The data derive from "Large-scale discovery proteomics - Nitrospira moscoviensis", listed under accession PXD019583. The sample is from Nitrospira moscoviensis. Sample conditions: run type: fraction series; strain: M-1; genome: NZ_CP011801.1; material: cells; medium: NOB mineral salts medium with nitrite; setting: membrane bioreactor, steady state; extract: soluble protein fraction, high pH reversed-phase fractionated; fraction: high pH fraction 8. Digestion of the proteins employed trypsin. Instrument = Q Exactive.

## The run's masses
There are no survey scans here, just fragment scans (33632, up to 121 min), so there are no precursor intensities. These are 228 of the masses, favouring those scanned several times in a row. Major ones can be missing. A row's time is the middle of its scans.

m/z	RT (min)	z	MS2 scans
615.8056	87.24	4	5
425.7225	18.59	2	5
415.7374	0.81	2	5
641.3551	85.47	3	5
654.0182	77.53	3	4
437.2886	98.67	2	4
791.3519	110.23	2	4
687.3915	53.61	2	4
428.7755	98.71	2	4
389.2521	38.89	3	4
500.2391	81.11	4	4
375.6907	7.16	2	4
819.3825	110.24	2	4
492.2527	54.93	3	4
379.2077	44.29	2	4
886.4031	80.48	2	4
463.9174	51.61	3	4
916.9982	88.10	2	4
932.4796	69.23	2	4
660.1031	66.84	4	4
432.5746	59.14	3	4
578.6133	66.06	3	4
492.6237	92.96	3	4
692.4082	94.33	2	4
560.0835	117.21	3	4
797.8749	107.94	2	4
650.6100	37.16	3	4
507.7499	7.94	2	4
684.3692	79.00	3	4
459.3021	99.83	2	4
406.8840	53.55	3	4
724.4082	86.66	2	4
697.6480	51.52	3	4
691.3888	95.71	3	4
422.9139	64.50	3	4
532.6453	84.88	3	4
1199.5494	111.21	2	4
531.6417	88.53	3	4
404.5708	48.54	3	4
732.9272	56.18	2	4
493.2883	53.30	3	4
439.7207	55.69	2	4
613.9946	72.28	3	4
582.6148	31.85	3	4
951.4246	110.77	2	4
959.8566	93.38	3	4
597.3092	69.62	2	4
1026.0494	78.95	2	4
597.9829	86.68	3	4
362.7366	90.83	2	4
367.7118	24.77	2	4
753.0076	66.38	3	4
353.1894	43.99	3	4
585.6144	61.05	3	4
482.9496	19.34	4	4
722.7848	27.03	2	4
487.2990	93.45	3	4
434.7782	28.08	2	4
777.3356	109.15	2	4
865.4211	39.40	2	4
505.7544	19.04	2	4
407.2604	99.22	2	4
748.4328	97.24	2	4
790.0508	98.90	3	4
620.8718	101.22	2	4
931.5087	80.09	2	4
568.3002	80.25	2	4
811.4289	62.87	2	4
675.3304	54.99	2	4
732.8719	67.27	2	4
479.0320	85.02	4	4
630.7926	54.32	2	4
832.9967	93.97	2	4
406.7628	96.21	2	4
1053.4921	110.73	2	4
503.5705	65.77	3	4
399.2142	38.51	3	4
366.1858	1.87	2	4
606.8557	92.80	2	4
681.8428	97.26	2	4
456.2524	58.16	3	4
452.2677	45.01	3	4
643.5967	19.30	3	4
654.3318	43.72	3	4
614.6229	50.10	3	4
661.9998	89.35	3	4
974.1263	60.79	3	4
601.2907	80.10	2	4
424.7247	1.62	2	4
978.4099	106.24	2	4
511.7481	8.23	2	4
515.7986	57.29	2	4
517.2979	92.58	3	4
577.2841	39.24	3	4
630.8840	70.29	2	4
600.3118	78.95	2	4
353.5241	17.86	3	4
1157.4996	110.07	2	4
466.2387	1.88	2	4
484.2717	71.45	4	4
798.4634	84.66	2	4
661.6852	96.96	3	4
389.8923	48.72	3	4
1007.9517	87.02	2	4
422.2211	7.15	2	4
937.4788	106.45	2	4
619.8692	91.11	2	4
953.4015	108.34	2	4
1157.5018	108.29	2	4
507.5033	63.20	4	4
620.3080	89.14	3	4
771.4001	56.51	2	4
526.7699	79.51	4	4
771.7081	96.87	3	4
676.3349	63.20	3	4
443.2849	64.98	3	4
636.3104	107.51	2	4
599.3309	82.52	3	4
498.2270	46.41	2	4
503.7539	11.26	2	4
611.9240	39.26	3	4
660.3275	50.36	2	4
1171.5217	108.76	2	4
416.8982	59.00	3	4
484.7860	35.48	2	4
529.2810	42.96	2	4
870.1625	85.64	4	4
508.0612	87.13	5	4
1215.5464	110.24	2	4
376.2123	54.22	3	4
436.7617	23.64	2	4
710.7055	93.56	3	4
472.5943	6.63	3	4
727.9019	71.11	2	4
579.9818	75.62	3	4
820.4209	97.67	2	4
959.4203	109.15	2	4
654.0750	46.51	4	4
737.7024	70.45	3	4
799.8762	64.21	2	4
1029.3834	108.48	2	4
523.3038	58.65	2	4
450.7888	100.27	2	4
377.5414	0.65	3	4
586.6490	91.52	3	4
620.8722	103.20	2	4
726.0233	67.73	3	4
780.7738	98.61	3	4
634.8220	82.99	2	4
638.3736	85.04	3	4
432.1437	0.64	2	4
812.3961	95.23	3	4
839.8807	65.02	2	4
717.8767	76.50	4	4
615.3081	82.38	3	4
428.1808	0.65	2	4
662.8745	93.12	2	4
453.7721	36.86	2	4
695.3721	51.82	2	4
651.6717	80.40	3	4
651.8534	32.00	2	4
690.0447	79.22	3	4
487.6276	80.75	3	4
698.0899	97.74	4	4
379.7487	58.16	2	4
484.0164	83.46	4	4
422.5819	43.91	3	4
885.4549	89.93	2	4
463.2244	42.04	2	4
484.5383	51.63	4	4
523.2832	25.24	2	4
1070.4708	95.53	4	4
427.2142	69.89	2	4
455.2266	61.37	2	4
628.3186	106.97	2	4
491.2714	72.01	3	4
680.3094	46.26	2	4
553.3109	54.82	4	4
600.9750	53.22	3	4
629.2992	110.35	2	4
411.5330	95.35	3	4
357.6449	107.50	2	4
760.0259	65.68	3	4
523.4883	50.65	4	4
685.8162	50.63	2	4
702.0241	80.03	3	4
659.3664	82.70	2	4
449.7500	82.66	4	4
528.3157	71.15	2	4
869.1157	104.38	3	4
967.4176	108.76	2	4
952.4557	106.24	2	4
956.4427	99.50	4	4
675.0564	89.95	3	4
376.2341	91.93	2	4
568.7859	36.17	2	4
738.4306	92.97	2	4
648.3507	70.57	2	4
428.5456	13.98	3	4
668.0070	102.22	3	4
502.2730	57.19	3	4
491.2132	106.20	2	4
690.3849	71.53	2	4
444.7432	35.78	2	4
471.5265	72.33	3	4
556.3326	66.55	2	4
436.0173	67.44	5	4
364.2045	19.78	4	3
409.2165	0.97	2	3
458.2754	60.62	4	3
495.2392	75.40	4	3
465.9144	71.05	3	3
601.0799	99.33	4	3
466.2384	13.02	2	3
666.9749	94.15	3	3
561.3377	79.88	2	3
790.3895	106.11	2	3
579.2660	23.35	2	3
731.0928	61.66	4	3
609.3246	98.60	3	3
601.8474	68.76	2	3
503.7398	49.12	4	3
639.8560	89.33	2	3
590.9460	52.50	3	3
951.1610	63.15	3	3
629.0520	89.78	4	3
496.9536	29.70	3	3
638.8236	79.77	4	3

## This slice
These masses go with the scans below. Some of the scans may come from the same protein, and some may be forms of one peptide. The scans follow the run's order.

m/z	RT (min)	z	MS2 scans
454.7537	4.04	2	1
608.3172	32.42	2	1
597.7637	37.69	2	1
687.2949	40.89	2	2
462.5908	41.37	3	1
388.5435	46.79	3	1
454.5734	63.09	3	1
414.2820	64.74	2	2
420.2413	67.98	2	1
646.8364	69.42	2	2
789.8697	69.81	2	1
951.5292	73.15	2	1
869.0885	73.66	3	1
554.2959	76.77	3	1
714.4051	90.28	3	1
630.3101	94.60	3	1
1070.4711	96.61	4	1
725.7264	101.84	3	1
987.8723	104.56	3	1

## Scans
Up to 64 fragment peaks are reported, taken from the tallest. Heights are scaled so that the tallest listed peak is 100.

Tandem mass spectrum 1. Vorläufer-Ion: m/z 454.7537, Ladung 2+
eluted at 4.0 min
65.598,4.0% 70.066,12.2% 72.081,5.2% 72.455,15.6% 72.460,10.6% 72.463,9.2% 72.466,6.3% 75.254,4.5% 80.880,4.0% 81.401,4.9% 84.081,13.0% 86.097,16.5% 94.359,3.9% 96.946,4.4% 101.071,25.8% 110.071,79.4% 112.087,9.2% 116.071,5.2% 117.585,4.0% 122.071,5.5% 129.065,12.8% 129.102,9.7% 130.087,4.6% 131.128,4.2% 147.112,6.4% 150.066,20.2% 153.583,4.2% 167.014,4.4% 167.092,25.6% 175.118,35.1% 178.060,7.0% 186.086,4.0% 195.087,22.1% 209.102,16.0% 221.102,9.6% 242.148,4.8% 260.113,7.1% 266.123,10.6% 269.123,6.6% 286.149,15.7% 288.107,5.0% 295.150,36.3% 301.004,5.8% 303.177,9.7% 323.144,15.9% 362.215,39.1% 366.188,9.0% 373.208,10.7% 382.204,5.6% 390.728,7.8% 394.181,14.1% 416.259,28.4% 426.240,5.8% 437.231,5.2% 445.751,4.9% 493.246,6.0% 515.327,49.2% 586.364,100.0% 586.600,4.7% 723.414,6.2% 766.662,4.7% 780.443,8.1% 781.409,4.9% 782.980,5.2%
Ion assignments:
72.081	immonium V
86.097	immonium L/I
101.071	a2+
110.071	immonium H
112.087	immonium R-NH3
129.065	b2+
167.092	int. GH-CO
175.118	y1+
186.086	b3+
195.087	int. GH
209.102	int. HA
242.148	int. IQ
266.123	int. AGH
286.149	y2-NH3+
295.150	a4+
303.177	y2+
323.144	b4+
362.215	y6++
366.188	a5+
390.728	y7++
394.181	b5+
416.259	y3+
426.240	y8++
445.751	precursor-H2O++
493.246	b6+
515.327	y4+
586.364	y5+
723.414	y6+
780.443	y7+
Top candidate: GAGHAVIQR
How sure: very high, 99%
Alternatives: none
Protein: Radical SAM core domain-containing protein (NITMOv2_1729, A0A0K2GBA0)

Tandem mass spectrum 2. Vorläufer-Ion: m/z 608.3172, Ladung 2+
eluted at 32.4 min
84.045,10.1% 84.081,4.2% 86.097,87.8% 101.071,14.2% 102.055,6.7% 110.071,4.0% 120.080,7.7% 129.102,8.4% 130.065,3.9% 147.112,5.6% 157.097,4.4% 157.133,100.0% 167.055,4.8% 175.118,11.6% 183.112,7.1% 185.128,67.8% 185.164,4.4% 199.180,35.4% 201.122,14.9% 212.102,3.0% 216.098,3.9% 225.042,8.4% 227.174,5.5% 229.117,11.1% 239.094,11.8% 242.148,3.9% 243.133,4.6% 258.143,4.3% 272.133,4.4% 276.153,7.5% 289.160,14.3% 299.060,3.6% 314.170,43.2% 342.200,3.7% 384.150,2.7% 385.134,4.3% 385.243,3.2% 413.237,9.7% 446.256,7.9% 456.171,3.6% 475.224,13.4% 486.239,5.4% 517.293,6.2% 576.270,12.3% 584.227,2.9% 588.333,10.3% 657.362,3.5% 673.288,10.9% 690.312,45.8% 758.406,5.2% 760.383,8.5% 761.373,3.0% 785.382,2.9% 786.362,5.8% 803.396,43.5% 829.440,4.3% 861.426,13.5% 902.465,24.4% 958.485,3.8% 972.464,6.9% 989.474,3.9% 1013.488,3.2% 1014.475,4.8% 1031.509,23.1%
Ion assignments:
84.045	immonium E-H2O
86.097	immonium L/I
102.055	immonium E
157.133	a2+
175.118	y1+
185.128	b2+
201.122	int. EV-CO
216.098	int. NT
229.117	int. EV
243.133	int. IE
272.133	y2-NH3+
289.160	y2+
314.170	b3+
342.200	int. IEV
385.243	a4+
413.237	b4+
475.224	y4+
576.270	y5+
673.288	y6-NH3+
690.312	y6+
785.382	y7-H2O+
803.396	y7+
902.465	y8+
1013.488	y9-H2O+
1014.475	y9-NH3+
1031.509	y9+
Top candidate: AIEVINTGENR
How sure: very high, 99%
Alternatives: none
Protein: Putative Response regulator, CheY-like (NITMOv2_4091, A0A0K2GHP0)

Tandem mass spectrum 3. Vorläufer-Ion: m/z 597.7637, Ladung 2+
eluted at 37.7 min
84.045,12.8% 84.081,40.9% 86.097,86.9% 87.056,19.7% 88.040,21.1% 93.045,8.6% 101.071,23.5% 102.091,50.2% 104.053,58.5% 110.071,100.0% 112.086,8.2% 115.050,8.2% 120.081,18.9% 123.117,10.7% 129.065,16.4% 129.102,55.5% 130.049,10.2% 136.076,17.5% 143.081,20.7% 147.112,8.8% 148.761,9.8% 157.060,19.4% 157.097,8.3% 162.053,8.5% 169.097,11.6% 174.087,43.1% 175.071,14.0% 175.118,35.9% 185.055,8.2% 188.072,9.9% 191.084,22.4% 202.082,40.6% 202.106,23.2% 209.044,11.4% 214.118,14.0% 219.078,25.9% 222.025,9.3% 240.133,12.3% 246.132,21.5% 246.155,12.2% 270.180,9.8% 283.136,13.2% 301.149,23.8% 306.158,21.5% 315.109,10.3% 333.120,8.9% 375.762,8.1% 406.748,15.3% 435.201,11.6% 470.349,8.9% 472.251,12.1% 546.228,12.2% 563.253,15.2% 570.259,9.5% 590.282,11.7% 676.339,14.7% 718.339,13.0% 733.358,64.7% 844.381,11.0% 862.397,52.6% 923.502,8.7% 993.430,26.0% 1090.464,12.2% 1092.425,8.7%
Ion assignments:
84.045	immonium E-H2O
86.097	immonium L/I
87.056	a1+
101.071	immonium Q
104.053	immonium M
112.086	immonium R-NH3
174.087	a2+
175.118	y1+
185.055	b2-NH3+
202.082	b2+
306.158	y2+
315.109	b3-H2O+
333.120	b3+
435.201	y3+
546.228	y4-NH3+
563.253	y4+
676.339	y5+
733.358	y6+
844.381	y7-H2O+
862.397	y7+
993.430	y8+
Top candidate: NSMEGLQEMR
How sure: very high, 99%
Alternatives: none
Protein: Pyruvate:ferredoxin oxidoreductase, beta subunit (porB, A0A0K2G8G1)

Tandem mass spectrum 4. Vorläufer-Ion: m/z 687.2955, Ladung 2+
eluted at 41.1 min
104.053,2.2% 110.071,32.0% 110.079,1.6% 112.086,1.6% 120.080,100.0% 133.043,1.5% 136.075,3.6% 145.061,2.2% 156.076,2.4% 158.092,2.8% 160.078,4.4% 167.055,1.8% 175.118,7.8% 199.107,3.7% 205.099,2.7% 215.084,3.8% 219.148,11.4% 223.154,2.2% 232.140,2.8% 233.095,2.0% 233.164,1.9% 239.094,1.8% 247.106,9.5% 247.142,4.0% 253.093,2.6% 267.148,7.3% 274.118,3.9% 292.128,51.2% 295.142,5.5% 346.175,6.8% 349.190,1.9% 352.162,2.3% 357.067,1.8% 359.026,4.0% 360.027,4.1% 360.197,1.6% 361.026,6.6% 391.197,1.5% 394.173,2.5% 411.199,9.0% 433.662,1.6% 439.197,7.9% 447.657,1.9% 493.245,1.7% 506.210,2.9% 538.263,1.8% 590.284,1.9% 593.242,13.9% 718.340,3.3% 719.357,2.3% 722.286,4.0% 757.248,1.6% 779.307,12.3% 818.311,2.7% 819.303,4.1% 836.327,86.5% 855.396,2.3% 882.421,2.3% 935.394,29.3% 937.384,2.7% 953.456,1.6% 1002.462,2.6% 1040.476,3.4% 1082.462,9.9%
Ion assignments:
112.086	immonium R-NH3
120.080	immonium F
133.043	immonium C(cam)
145.061	b2+
158.092	y1-NH3+
175.118	y1+
219.148	int. FV-CO
232.140	y2+
247.142	int. FV
267.148	int. FF-CO
274.118	b3-H2O+
292.128	b3+
295.142	int. FF
352.162	int. GFF
411.199	a4+
439.197	b4+
506.210	y4+
538.263	b5+
593.242	y5+
722.286	y6+
779.307	y7+
818.311	y8-H2O+
819.303	y8-NH3+
836.327	y8+
935.394	y9+
1082.462	y10+
Top candidate: SGFFVGGESC[Carbamidomethyl]NGR
How sure: very high, 99%
Alternatives: none
Protein: Putative Response regulator, CheY-like (NITMOv2_4091, A0A0K2GHP0)

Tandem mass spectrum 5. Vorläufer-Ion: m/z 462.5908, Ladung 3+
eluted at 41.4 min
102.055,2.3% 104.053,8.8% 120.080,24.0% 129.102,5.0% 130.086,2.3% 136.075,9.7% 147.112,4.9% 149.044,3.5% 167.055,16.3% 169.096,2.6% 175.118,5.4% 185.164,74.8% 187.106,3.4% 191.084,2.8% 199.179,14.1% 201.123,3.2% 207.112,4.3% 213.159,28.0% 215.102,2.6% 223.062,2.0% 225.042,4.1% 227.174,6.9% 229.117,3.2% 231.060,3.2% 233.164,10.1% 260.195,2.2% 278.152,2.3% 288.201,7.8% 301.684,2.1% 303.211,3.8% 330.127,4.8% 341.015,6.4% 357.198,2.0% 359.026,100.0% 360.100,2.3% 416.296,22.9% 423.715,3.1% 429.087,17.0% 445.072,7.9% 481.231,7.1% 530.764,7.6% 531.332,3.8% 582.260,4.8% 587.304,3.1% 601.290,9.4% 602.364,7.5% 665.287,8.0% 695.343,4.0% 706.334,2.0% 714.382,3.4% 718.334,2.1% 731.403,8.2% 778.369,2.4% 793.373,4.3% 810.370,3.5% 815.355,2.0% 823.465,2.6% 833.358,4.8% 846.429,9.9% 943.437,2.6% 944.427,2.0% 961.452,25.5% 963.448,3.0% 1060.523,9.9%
Ion assignments:
102.055	immonium E
129.102	y1-H2O+
130.086	y1-NH3+
147.112	y1+
185.164	a2+
187.106	int. VD-CO
199.179	int. LI-CO
201.123	int. DI-CO
213.159	b2+
215.102	int. VD
227.174	int. LI
229.117	int. DI
231.060	int. DD
301.684	y5++
303.211	y2+
330.127	int. VDD
357.198	y6-H2O++
360.100	int. DDE
416.296	y3+
423.715	y7++
481.231	y8++
530.764	y9++
587.304	y10++
602.364	y5+
714.382	y6-NH3+
731.403	y6+
846.429	y7+
943.437	y8-H2O+
944.427	y8-NH3+
961.452	y8+
1060.523	y9+
Top candidate: VLIVDDEADIRK
How sure: very high, 99%
Alternatives: none
Protein: Putative Response regulator, CheY-like (NITMOv2_4091, A0A0K2GHP0)

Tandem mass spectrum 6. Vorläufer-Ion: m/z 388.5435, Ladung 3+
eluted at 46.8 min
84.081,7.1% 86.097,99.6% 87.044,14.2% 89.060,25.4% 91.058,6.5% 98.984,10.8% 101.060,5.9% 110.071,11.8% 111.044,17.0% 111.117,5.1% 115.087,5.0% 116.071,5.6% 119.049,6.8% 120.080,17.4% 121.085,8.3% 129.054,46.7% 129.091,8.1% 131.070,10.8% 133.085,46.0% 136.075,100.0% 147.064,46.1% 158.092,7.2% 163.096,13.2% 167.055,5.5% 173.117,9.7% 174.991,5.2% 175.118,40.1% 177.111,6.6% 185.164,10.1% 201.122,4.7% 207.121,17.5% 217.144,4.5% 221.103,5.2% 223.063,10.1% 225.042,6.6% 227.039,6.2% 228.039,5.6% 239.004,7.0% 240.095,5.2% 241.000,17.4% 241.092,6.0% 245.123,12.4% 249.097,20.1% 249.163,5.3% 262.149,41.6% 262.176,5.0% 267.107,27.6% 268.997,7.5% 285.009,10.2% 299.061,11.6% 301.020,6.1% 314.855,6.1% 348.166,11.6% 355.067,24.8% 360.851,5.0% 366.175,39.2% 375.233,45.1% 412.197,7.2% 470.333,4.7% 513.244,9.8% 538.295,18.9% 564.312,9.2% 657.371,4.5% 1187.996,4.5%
Ion assignments:
86.097	immonium L/I
110.071	immonium H
120.080	immonium F
136.075	immonium Y
158.092	y1-NH3+
175.118	y1+
201.122	int. IS
245.123	y2-NH3+
249.097	b2-H2O+
262.149	y2+
267.107	b2+
348.166	b3-H2O+
366.175	b3+
375.233	y3+
513.244	b4+
538.295	y4+
Top candidate: EHVFLYISR
How sure: very high, 99%
Alternatives: none
Protein: Radical SAM core domain-containing protein (NITMOv2_1729, A0A0K2GBA0)

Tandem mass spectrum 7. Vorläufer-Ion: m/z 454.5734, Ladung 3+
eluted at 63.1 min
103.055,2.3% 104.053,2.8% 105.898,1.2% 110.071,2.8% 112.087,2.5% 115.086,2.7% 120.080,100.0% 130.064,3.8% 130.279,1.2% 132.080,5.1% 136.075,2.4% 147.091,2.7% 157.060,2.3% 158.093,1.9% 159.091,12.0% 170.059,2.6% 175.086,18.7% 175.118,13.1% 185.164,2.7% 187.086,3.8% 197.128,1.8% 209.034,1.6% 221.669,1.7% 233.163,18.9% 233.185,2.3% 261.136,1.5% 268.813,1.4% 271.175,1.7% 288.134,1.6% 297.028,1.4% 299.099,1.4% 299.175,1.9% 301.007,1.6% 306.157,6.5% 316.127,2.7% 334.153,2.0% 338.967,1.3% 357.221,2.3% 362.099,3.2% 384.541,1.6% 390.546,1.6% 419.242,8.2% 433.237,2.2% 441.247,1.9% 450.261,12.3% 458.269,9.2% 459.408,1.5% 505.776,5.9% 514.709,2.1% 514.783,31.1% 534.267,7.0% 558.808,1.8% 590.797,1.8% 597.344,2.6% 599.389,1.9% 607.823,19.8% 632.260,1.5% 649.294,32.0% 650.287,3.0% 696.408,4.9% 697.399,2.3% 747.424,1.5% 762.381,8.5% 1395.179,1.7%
Ion assignments:
112.087	immonium R-NH3
120.080	immonium F
158.093	y1-NH3+
159.091	immonium W
175.118	y1+
197.128	int. PV
288.134	int. WE-CO
299.175	y5-NH3++
306.157	a2+
316.127	int. WE
334.153	b2+
357.221	y6++
441.247	y4-NH3+
450.261	y7++
458.269	y4+
505.776	y8-H2O++
514.783	y8++
597.344	y5-NH3+
607.823	y9++
696.408	y6-NH3+
Top candidate: FWEWVRPVSR
How sure: very high, 99%
Alternatives: none
Protein: histidine kinase (NITMOv2_3271, A0A0K2GFN3)
Probably mixed in: FLDDMLR, charge 2, m/z 455.23; its peaks: y3+ 419.242, y4+ 534.267, y5+ 649.294, y6+ 762.381

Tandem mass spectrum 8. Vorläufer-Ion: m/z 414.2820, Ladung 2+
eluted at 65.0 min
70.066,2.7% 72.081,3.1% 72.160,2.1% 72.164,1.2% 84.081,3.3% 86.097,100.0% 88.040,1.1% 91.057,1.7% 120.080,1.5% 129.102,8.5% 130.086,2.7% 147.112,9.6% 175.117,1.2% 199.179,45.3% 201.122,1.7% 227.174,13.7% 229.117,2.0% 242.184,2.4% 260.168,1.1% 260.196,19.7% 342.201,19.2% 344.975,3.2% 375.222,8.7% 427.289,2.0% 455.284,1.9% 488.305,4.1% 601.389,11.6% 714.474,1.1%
Ion assignments:
84.081	immonium K-NH3
86.097	immonium L/I
88.040	immonium D
129.102	y1-H2O+
130.086	y1-NH3+
147.112	y1+
199.179	a2+
201.122	int. LD-CO
227.174	b2+
229.117	int. LD
242.184	y2-H2O+
260.196	y2+
342.201	int. LLD
375.222	y3+
455.284	int. ILLD
488.305	y4+
601.389	y5+
714.474	y6+
Top candidate: LILLDLK
How sure: high, 90%
Alternatives: LIIIDIK, very low, 10%
Protein: Response regulator receiver protein (NITMOv2_2679, A0A0K2GDQ9)

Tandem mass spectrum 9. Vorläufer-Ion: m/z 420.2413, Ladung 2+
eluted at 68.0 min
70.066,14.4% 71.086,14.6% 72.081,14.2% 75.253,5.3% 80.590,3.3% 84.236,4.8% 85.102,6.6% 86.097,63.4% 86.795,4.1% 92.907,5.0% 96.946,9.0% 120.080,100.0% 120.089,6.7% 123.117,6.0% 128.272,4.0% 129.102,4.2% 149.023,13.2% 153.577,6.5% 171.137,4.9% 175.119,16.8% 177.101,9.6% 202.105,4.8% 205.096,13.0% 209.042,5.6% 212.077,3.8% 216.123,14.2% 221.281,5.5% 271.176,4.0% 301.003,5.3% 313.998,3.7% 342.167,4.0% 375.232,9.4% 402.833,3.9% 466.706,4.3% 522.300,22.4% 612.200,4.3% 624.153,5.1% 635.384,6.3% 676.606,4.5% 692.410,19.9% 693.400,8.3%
Ion assignments:
86.097	immonium L/I
120.080	immonium F
175.119	y1+
177.101	a2+
205.096	b2+
271.176	y2-NH3+
375.232	y3+
522.300	y4+
635.384	y5+
692.410	y6+
Top candidate: FGLFSIR
How sure: very high, 99%
Alternatives: none
Protein: histidine kinase (NITMOv2_3271, A0A0K2GFN3)

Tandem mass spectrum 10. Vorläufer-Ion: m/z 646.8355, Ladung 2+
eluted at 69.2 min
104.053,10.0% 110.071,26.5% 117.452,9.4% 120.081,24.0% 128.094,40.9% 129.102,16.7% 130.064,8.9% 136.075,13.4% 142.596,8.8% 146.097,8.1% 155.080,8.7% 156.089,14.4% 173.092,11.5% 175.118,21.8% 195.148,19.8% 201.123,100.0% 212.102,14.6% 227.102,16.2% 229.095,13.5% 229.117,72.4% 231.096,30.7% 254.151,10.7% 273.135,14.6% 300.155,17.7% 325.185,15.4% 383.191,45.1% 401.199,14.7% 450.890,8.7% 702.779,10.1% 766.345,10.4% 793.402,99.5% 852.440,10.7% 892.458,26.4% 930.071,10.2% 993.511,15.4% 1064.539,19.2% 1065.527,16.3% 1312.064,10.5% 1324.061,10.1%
Ion assignments:
104.053	immonium M
136.075	immonium Y
155.080	int. AT-H2O
173.092	int. AT
175.118	y1+
201.123	a2+
212.102	int. PN
229.117	b2+
300.155	b3+
325.185	int. PNL
383.191	b4-H2O+
401.199	b4+
793.402	y6+
892.458	y7+
993.511	y8+
1064.539	y9+
Top candidate: DIATVPNLMYR
How sure: very high, 99%
Alternatives: none
Protein: Radical SAM core domain-containing protein (NITMOv2_1729, A0A0K2GBA0)

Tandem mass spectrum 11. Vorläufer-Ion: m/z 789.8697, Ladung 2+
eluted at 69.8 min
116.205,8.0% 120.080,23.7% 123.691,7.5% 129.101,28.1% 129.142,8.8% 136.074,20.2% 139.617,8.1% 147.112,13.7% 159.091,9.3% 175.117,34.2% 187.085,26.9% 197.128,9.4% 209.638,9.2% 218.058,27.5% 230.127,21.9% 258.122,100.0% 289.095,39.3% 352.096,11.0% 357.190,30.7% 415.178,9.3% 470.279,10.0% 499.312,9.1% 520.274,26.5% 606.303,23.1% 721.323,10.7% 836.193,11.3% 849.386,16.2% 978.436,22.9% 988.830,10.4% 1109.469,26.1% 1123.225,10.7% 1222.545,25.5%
Ion assignments:
159.091	immonium W
175.117	y1+
230.127	a2+
258.122	b2+
357.190	b3+
470.279	b4+
606.303	y5+
721.323	y6+
849.386	y7+
978.436	y8+
1109.469	y9+
1222.545	y10+
Top candidate: AWVLMEQDSNMVR
How sure: very high, 99%
Alternatives: none
Protein: histidine kinase (NITMOv2_3271, A0A0K2GFN3)

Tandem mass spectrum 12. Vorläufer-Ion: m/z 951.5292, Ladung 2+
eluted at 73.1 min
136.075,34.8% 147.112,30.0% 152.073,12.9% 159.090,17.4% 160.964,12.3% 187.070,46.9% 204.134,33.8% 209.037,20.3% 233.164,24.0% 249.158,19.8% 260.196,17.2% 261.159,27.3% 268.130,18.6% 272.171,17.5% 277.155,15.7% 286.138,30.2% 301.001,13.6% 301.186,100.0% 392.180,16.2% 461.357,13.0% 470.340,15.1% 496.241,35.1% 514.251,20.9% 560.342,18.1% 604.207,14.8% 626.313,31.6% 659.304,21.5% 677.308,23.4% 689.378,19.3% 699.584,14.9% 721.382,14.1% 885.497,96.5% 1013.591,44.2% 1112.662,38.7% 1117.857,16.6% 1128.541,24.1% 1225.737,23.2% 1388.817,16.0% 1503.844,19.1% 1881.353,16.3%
Ion assignments:
136.075	immonium Y
147.112	y1+
187.070	b2+
249.158	int. YL-CO
260.196	y2+
268.130	b3-H2O+
277.155	int. YL
286.138	b3+
392.180	int. LDY
496.241	b5-H2O+
514.251	b5+
560.342	y5+
626.313	int. PVEGDK
659.304	b6-H2O+
677.308	b6+
689.378	y6+
885.497	y8+
1013.591	y9+
1112.662	y10+
1225.737	y11+
1388.817	y12+
1503.844	y13+
Top candidate: EGVLDYLVKPVEGDKLK
How sure: very high, 99%
Alternatives: none
Protein: Putative Response regulator, CheY-like (NITMOv2_4091, A0A0K2GHP0)

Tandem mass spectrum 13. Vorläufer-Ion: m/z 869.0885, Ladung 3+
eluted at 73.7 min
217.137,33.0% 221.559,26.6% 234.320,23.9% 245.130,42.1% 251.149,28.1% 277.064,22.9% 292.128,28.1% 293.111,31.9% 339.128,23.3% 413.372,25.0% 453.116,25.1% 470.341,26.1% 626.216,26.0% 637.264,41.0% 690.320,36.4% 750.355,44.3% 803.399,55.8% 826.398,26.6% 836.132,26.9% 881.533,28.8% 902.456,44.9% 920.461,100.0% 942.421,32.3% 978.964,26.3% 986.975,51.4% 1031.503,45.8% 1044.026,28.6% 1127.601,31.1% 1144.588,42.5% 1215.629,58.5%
Compared with scan 2, the neutral mass is about 1389.62 Da heavier. Recurring here: that scan's y6+, y7+, y8+ and y9+.
Ion assignments:
292.128	b3+
690.320	y6+
803.399	y7+
902.456	y8+
986.975	y18++
1031.503	y9+
1144.588	y10+
1215.629	y11+
Top candidate: AGYEVLEAENGEKAIEVINTGENR
How sure: high, 90%
Alternatives: none
Protein: Putative Response regulator, CheY-like (NITMOv2_4091, A0A0K2GHP0)

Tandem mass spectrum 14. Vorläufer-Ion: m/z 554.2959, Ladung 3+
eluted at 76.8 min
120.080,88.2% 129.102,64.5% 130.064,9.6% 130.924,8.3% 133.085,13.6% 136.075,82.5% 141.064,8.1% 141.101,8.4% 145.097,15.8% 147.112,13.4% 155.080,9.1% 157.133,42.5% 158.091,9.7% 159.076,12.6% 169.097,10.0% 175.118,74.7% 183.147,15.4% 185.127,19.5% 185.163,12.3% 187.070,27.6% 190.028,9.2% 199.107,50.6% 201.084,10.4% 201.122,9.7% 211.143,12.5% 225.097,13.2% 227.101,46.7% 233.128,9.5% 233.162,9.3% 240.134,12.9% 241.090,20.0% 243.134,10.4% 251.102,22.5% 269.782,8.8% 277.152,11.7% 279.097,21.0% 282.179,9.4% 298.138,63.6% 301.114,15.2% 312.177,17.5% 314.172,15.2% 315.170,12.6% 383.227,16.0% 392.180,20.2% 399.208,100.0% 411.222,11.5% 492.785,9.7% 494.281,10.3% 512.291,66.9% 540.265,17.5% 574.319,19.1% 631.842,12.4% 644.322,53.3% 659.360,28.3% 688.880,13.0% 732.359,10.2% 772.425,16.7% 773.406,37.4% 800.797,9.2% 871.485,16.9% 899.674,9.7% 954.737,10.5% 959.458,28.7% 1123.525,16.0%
Compared with scan 12, this peptide measures about 241.18 Da lighter. Shared peaks include that scan's b2+ and y1+. Moved by the same mass: that scan's y8+ to 644.322 (y6+ here), y9+ to 772.425 (y7+ here), y10+ to 871.485 (y8+ here).
Ion assignments:
129.102	y1-H2O+
136.075	immonium Y
147.112	y1+
159.076	a2+
187.070	b2+
492.785	y9++
574.319	y10++
644.322	y6+
772.425	y7+
871.485	y8+
Top candidate: EGVLDYLVKPVEGDK
How sure: very high, 99%
Alternatives: none
Protein: Putative Response regulator, CheY-like (NITMOv2_4091, A0A0K2GHP0)

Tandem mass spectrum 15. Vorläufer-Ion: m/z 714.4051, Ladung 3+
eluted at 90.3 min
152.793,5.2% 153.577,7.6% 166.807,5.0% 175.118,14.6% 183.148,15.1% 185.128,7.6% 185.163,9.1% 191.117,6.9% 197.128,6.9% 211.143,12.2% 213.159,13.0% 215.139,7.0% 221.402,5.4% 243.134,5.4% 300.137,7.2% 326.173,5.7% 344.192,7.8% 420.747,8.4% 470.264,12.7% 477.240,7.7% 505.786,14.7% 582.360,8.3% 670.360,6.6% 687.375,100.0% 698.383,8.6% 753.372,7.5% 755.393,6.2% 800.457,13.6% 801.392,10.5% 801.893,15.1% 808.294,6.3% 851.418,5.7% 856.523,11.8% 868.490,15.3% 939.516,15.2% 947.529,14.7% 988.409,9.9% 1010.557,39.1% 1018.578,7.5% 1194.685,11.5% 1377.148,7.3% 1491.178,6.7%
Ion assignments:
175.118	y1+
183.148	int. IP-CO
185.128	int. IA
185.163	int. VI-CO
197.128	int. LT-H2O
211.143	int. IP
213.159	int. VI
215.139	int. LT
344.192	y7++
470.264	b9++
477.240	y5+
505.786	b10++
670.360	y7-NH3+
687.375	y7+
698.383	b6+
755.393	b7+
800.457	y8+
868.490	b8+
939.516	b9+
947.529	y9+
1010.557	b10+
1018.578	y10+
1194.685	b12+
Top candidate: AVIREEGIAALAFIPLTSGGR
How sure: very high, 99%
Alternatives: none
Protein: histidine kinase (NITMOv2_3271, A0A0K2GFN3)

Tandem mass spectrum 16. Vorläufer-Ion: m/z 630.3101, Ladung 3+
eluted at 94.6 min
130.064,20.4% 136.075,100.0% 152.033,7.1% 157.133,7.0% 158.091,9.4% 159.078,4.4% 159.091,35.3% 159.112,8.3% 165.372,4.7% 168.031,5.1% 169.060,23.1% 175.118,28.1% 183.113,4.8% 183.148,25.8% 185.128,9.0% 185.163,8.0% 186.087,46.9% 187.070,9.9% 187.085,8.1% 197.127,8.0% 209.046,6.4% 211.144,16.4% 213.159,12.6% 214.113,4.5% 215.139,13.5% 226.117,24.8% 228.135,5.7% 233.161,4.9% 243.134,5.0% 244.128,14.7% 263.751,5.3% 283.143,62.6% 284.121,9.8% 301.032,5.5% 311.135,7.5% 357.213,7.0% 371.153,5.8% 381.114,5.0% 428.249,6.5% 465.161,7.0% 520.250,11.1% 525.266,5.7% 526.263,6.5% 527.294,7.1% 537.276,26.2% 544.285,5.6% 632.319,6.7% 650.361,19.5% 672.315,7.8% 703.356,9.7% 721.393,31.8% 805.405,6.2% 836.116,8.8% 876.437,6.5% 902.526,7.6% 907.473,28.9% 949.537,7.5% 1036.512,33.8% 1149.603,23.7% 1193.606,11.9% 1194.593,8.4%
Ion assignments:
136.075	immonium Y
157.133	int. AL-CO
158.091	y1-NH3+
159.091	immonium W
175.118	y1+
185.128	int. AL
187.070	int. DA
215.139	int. LE-CO
228.135	int. LN
243.134	int. LE
244.128	int. DK
283.143	a2+
311.135	b2+
357.213	int. DKL
428.249	int. ADKL
465.161	int. YDAD
520.250	y4-NH3+
537.276	y4+
650.361	y5+
721.393	y6+
907.473	y7+
1036.512	y8+
1149.603	y9+
Top candidate: FYDADKLEWALNTFR
How sure: very high, 99%
Alternatives: none
Protein: Radical SAM core domain-containing protein (NITMOv2_1729, A0A0K2GBA0)

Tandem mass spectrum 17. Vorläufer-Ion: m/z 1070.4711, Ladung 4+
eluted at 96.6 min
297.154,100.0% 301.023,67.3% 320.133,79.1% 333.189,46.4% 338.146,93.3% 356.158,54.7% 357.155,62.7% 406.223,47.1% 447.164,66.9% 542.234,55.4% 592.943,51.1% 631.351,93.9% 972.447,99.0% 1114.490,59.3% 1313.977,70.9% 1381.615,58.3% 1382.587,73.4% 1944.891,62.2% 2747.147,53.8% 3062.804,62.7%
Ion assignments: none
Top candidate: no peptide assigned

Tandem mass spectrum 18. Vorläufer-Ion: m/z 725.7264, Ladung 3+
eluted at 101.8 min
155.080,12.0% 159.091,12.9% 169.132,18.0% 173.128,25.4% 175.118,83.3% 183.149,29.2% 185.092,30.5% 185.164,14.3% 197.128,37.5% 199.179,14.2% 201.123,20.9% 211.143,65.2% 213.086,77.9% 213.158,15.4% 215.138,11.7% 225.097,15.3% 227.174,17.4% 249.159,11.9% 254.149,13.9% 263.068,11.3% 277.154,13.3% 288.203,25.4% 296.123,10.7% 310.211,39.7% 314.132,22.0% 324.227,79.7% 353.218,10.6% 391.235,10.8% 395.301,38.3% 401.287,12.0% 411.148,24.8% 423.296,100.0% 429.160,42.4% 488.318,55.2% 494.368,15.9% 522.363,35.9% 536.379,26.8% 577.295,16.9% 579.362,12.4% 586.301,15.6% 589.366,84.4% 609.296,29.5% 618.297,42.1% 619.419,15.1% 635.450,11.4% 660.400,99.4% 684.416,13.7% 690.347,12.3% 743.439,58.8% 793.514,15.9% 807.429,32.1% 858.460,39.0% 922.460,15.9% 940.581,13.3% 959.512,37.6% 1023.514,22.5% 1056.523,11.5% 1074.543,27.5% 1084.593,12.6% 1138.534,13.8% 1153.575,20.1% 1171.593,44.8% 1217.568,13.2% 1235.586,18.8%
Ion assignments:
169.132	a2+
173.128	int. SL-CO
175.118	y1+
183.149	int. PL-CO
185.092	int. PD-CO
185.164	int. IV-CO
197.128	b2+
199.179	int. LI-CO
201.123	int. SL
211.143	int. PL
213.086	int. PD
213.158	int. IV
215.138	int. LT
227.174	int. LI
263.068	int. DM[Oxidation]
288.203	y2+
296.123	int. PDT-H2O
310.211	b3+
314.132	int. PDT
324.227	int. PLI
395.301	a4+
401.287	y3+
423.296	b4+
429.160	int. PDTD
488.318	y4+
494.368	a5+
522.363	b5+
536.379	int. PLIVL
586.301	y11-CH4SO++
589.366	y5+
609.296	y11-H2O++
618.297	y11++
635.450	b6+
660.400	y6+
743.439	y7-CH4SO+
793.514	b8+
807.429	y7+
858.460	y8-CH4SO+
922.460	y8+
940.581	b9+
959.512	y9-CH4SO+
1023.514	y9+
1074.543	y10-CH4SO+
1138.534	y10+
1171.593	y11-CH4SO+
1217.568	y11-H2O+
1235.586	y11+
Top candidate: VPLIVLTGFPDTDM[Oxidation]ATSLLR
How sure: very high, 99%
Alternatives: none
Protein: Putative Response regulator, CheY-like (NITMOv2_4091, A0A0K2GHP0)

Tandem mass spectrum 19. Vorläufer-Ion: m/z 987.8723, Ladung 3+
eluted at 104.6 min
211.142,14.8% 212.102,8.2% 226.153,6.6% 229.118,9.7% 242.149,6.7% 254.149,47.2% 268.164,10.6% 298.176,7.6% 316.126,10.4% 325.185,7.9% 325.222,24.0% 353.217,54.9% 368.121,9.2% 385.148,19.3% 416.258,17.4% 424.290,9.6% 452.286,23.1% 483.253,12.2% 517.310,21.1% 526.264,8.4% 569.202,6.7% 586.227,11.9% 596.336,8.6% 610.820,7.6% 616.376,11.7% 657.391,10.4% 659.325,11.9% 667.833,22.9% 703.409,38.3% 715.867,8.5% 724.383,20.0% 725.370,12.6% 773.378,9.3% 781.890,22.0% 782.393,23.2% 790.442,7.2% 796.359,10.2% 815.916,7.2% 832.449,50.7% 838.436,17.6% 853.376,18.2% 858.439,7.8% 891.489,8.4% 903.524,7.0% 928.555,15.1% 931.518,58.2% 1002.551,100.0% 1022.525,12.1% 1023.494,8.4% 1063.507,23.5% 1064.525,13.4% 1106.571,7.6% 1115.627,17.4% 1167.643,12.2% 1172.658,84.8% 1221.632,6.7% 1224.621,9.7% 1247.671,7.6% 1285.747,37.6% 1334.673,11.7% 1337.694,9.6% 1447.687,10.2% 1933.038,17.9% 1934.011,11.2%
Ion assignments:
211.142	int. PL
229.118	b2+
242.149	int. GIA
298.176	a3+
316.126	int. SNN
416.258	y4+
517.310	y5+
616.376	y6+
659.325	b12-NH3++
703.409	y7+
715.867	b13-H2O++
773.378	b14-NH3++
781.890	b14++
782.393	b14++ M+1
790.442	b7+
832.449	y8+
838.436	b15++
903.524	b8+
931.518	y9+
1002.551	y10+
1115.627	y11+
1172.658	y12+
1247.671	b11+
1285.747	y13+
1334.673	b12+
Top candidate: IDPLTLHLTDQSNNLLGIAVESVTGAIR at M+1
How sure: very high, 99%
Alternatives: none
Protein: General secretion pathway GspH domain-containing protein (NITMOv2_2109, A0A0K2GC39)

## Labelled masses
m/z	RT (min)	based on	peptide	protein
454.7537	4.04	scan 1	GAGHAVIQR	Radical SAM core domain-containing protein (A0A0K2GBA0)
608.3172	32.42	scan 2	AIEVINTGENR	Putative Response regulator, CheY-like (A0A0K2GHP0)
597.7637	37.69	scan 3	NSMEGLQEMR	porB
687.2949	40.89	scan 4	SGFFVGGESC[Carbamidomethyl]NGR	Putative Response regulator, CheY-like (A0A0K2GHP0)
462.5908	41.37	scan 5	VLIVDDEADIRK	Putative Response regulator, CheY-like (A0A0K2GHP0)
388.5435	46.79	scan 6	EHVFLYISR	Radical SAM core domain-containing protein (A0A0K2GBA0)
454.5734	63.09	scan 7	FWEWVRPVSR	histidine kinase (A0A0K2GFN3)
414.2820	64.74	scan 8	LILLDLK	Response regulator receiver protein (A0A0K2GDQ9)
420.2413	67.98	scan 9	FGLFSIR	histidine kinase (A0A0K2GFN3)
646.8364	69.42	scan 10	DIATVPNLMYR	Radical SAM core domain-containing protein (A0A0K2GBA0)
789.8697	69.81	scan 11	AWVLMEQDSNMVR	histidine kinase (A0A0K2GFN3)
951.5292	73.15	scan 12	EGVLDYLVKPVEGDKLK	Putative Response regulator, CheY-like (A0A0K2GHP0)
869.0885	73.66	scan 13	AGYEVLEAENGEKAIEVINTGENR	Putative Response regulator, CheY-like (A0A0K2GHP0)
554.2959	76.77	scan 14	EGVLDYLVKPVEGDK	Putative Response regulator, CheY-like (A0A0K2GHP0)
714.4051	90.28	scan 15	AVIREEGIAALAFIPLTSGGR	histidine kinase (A0A0K2GFN3)
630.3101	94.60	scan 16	FYDADKLEWALNTFR	Radical SAM core domain-containing protein (A0A0K2GBA0)
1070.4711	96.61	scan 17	unknown	-
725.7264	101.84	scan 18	VPLIVLTGFPDTDM[Oxidation]ATSLLR	Putative Response regulator, CheY-like (A0A0K2GHP0)
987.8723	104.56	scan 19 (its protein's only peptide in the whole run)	IDPLTLHLTDQSNNLLGIAVESVTGAIR at M+1	General secretion pathway GspH domain-containing protein (A0A0K2GC39) (rests on one peptide)

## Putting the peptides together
- Scans 1, 6, 10 and 16: 4 peptides of Radical SAM core domain-containing protein (NITMOv2_1729, A0A0K2GBA0). These scans cover residues 51-59, 136-150, 294-304 and 594-602 of its 650 residues.
- Scans 2, 4, 5, 12, 13, 14 and 18: 7 peptides of Putative Response regulator, CheY-like (NITMOv2_4091, A0A0K2GHP0). These scans cover residues 6-30, 39-62 and 93-129 of its 144 residues.
- Scans 7, 9, 11 and 15: 4 peptides of histidine kinase (NITMOv2_3271, A0A0K2GFN3). These scans cover residues 548-568, 688-697, 1381-1393 and 1424-1430 of its 1622 residues.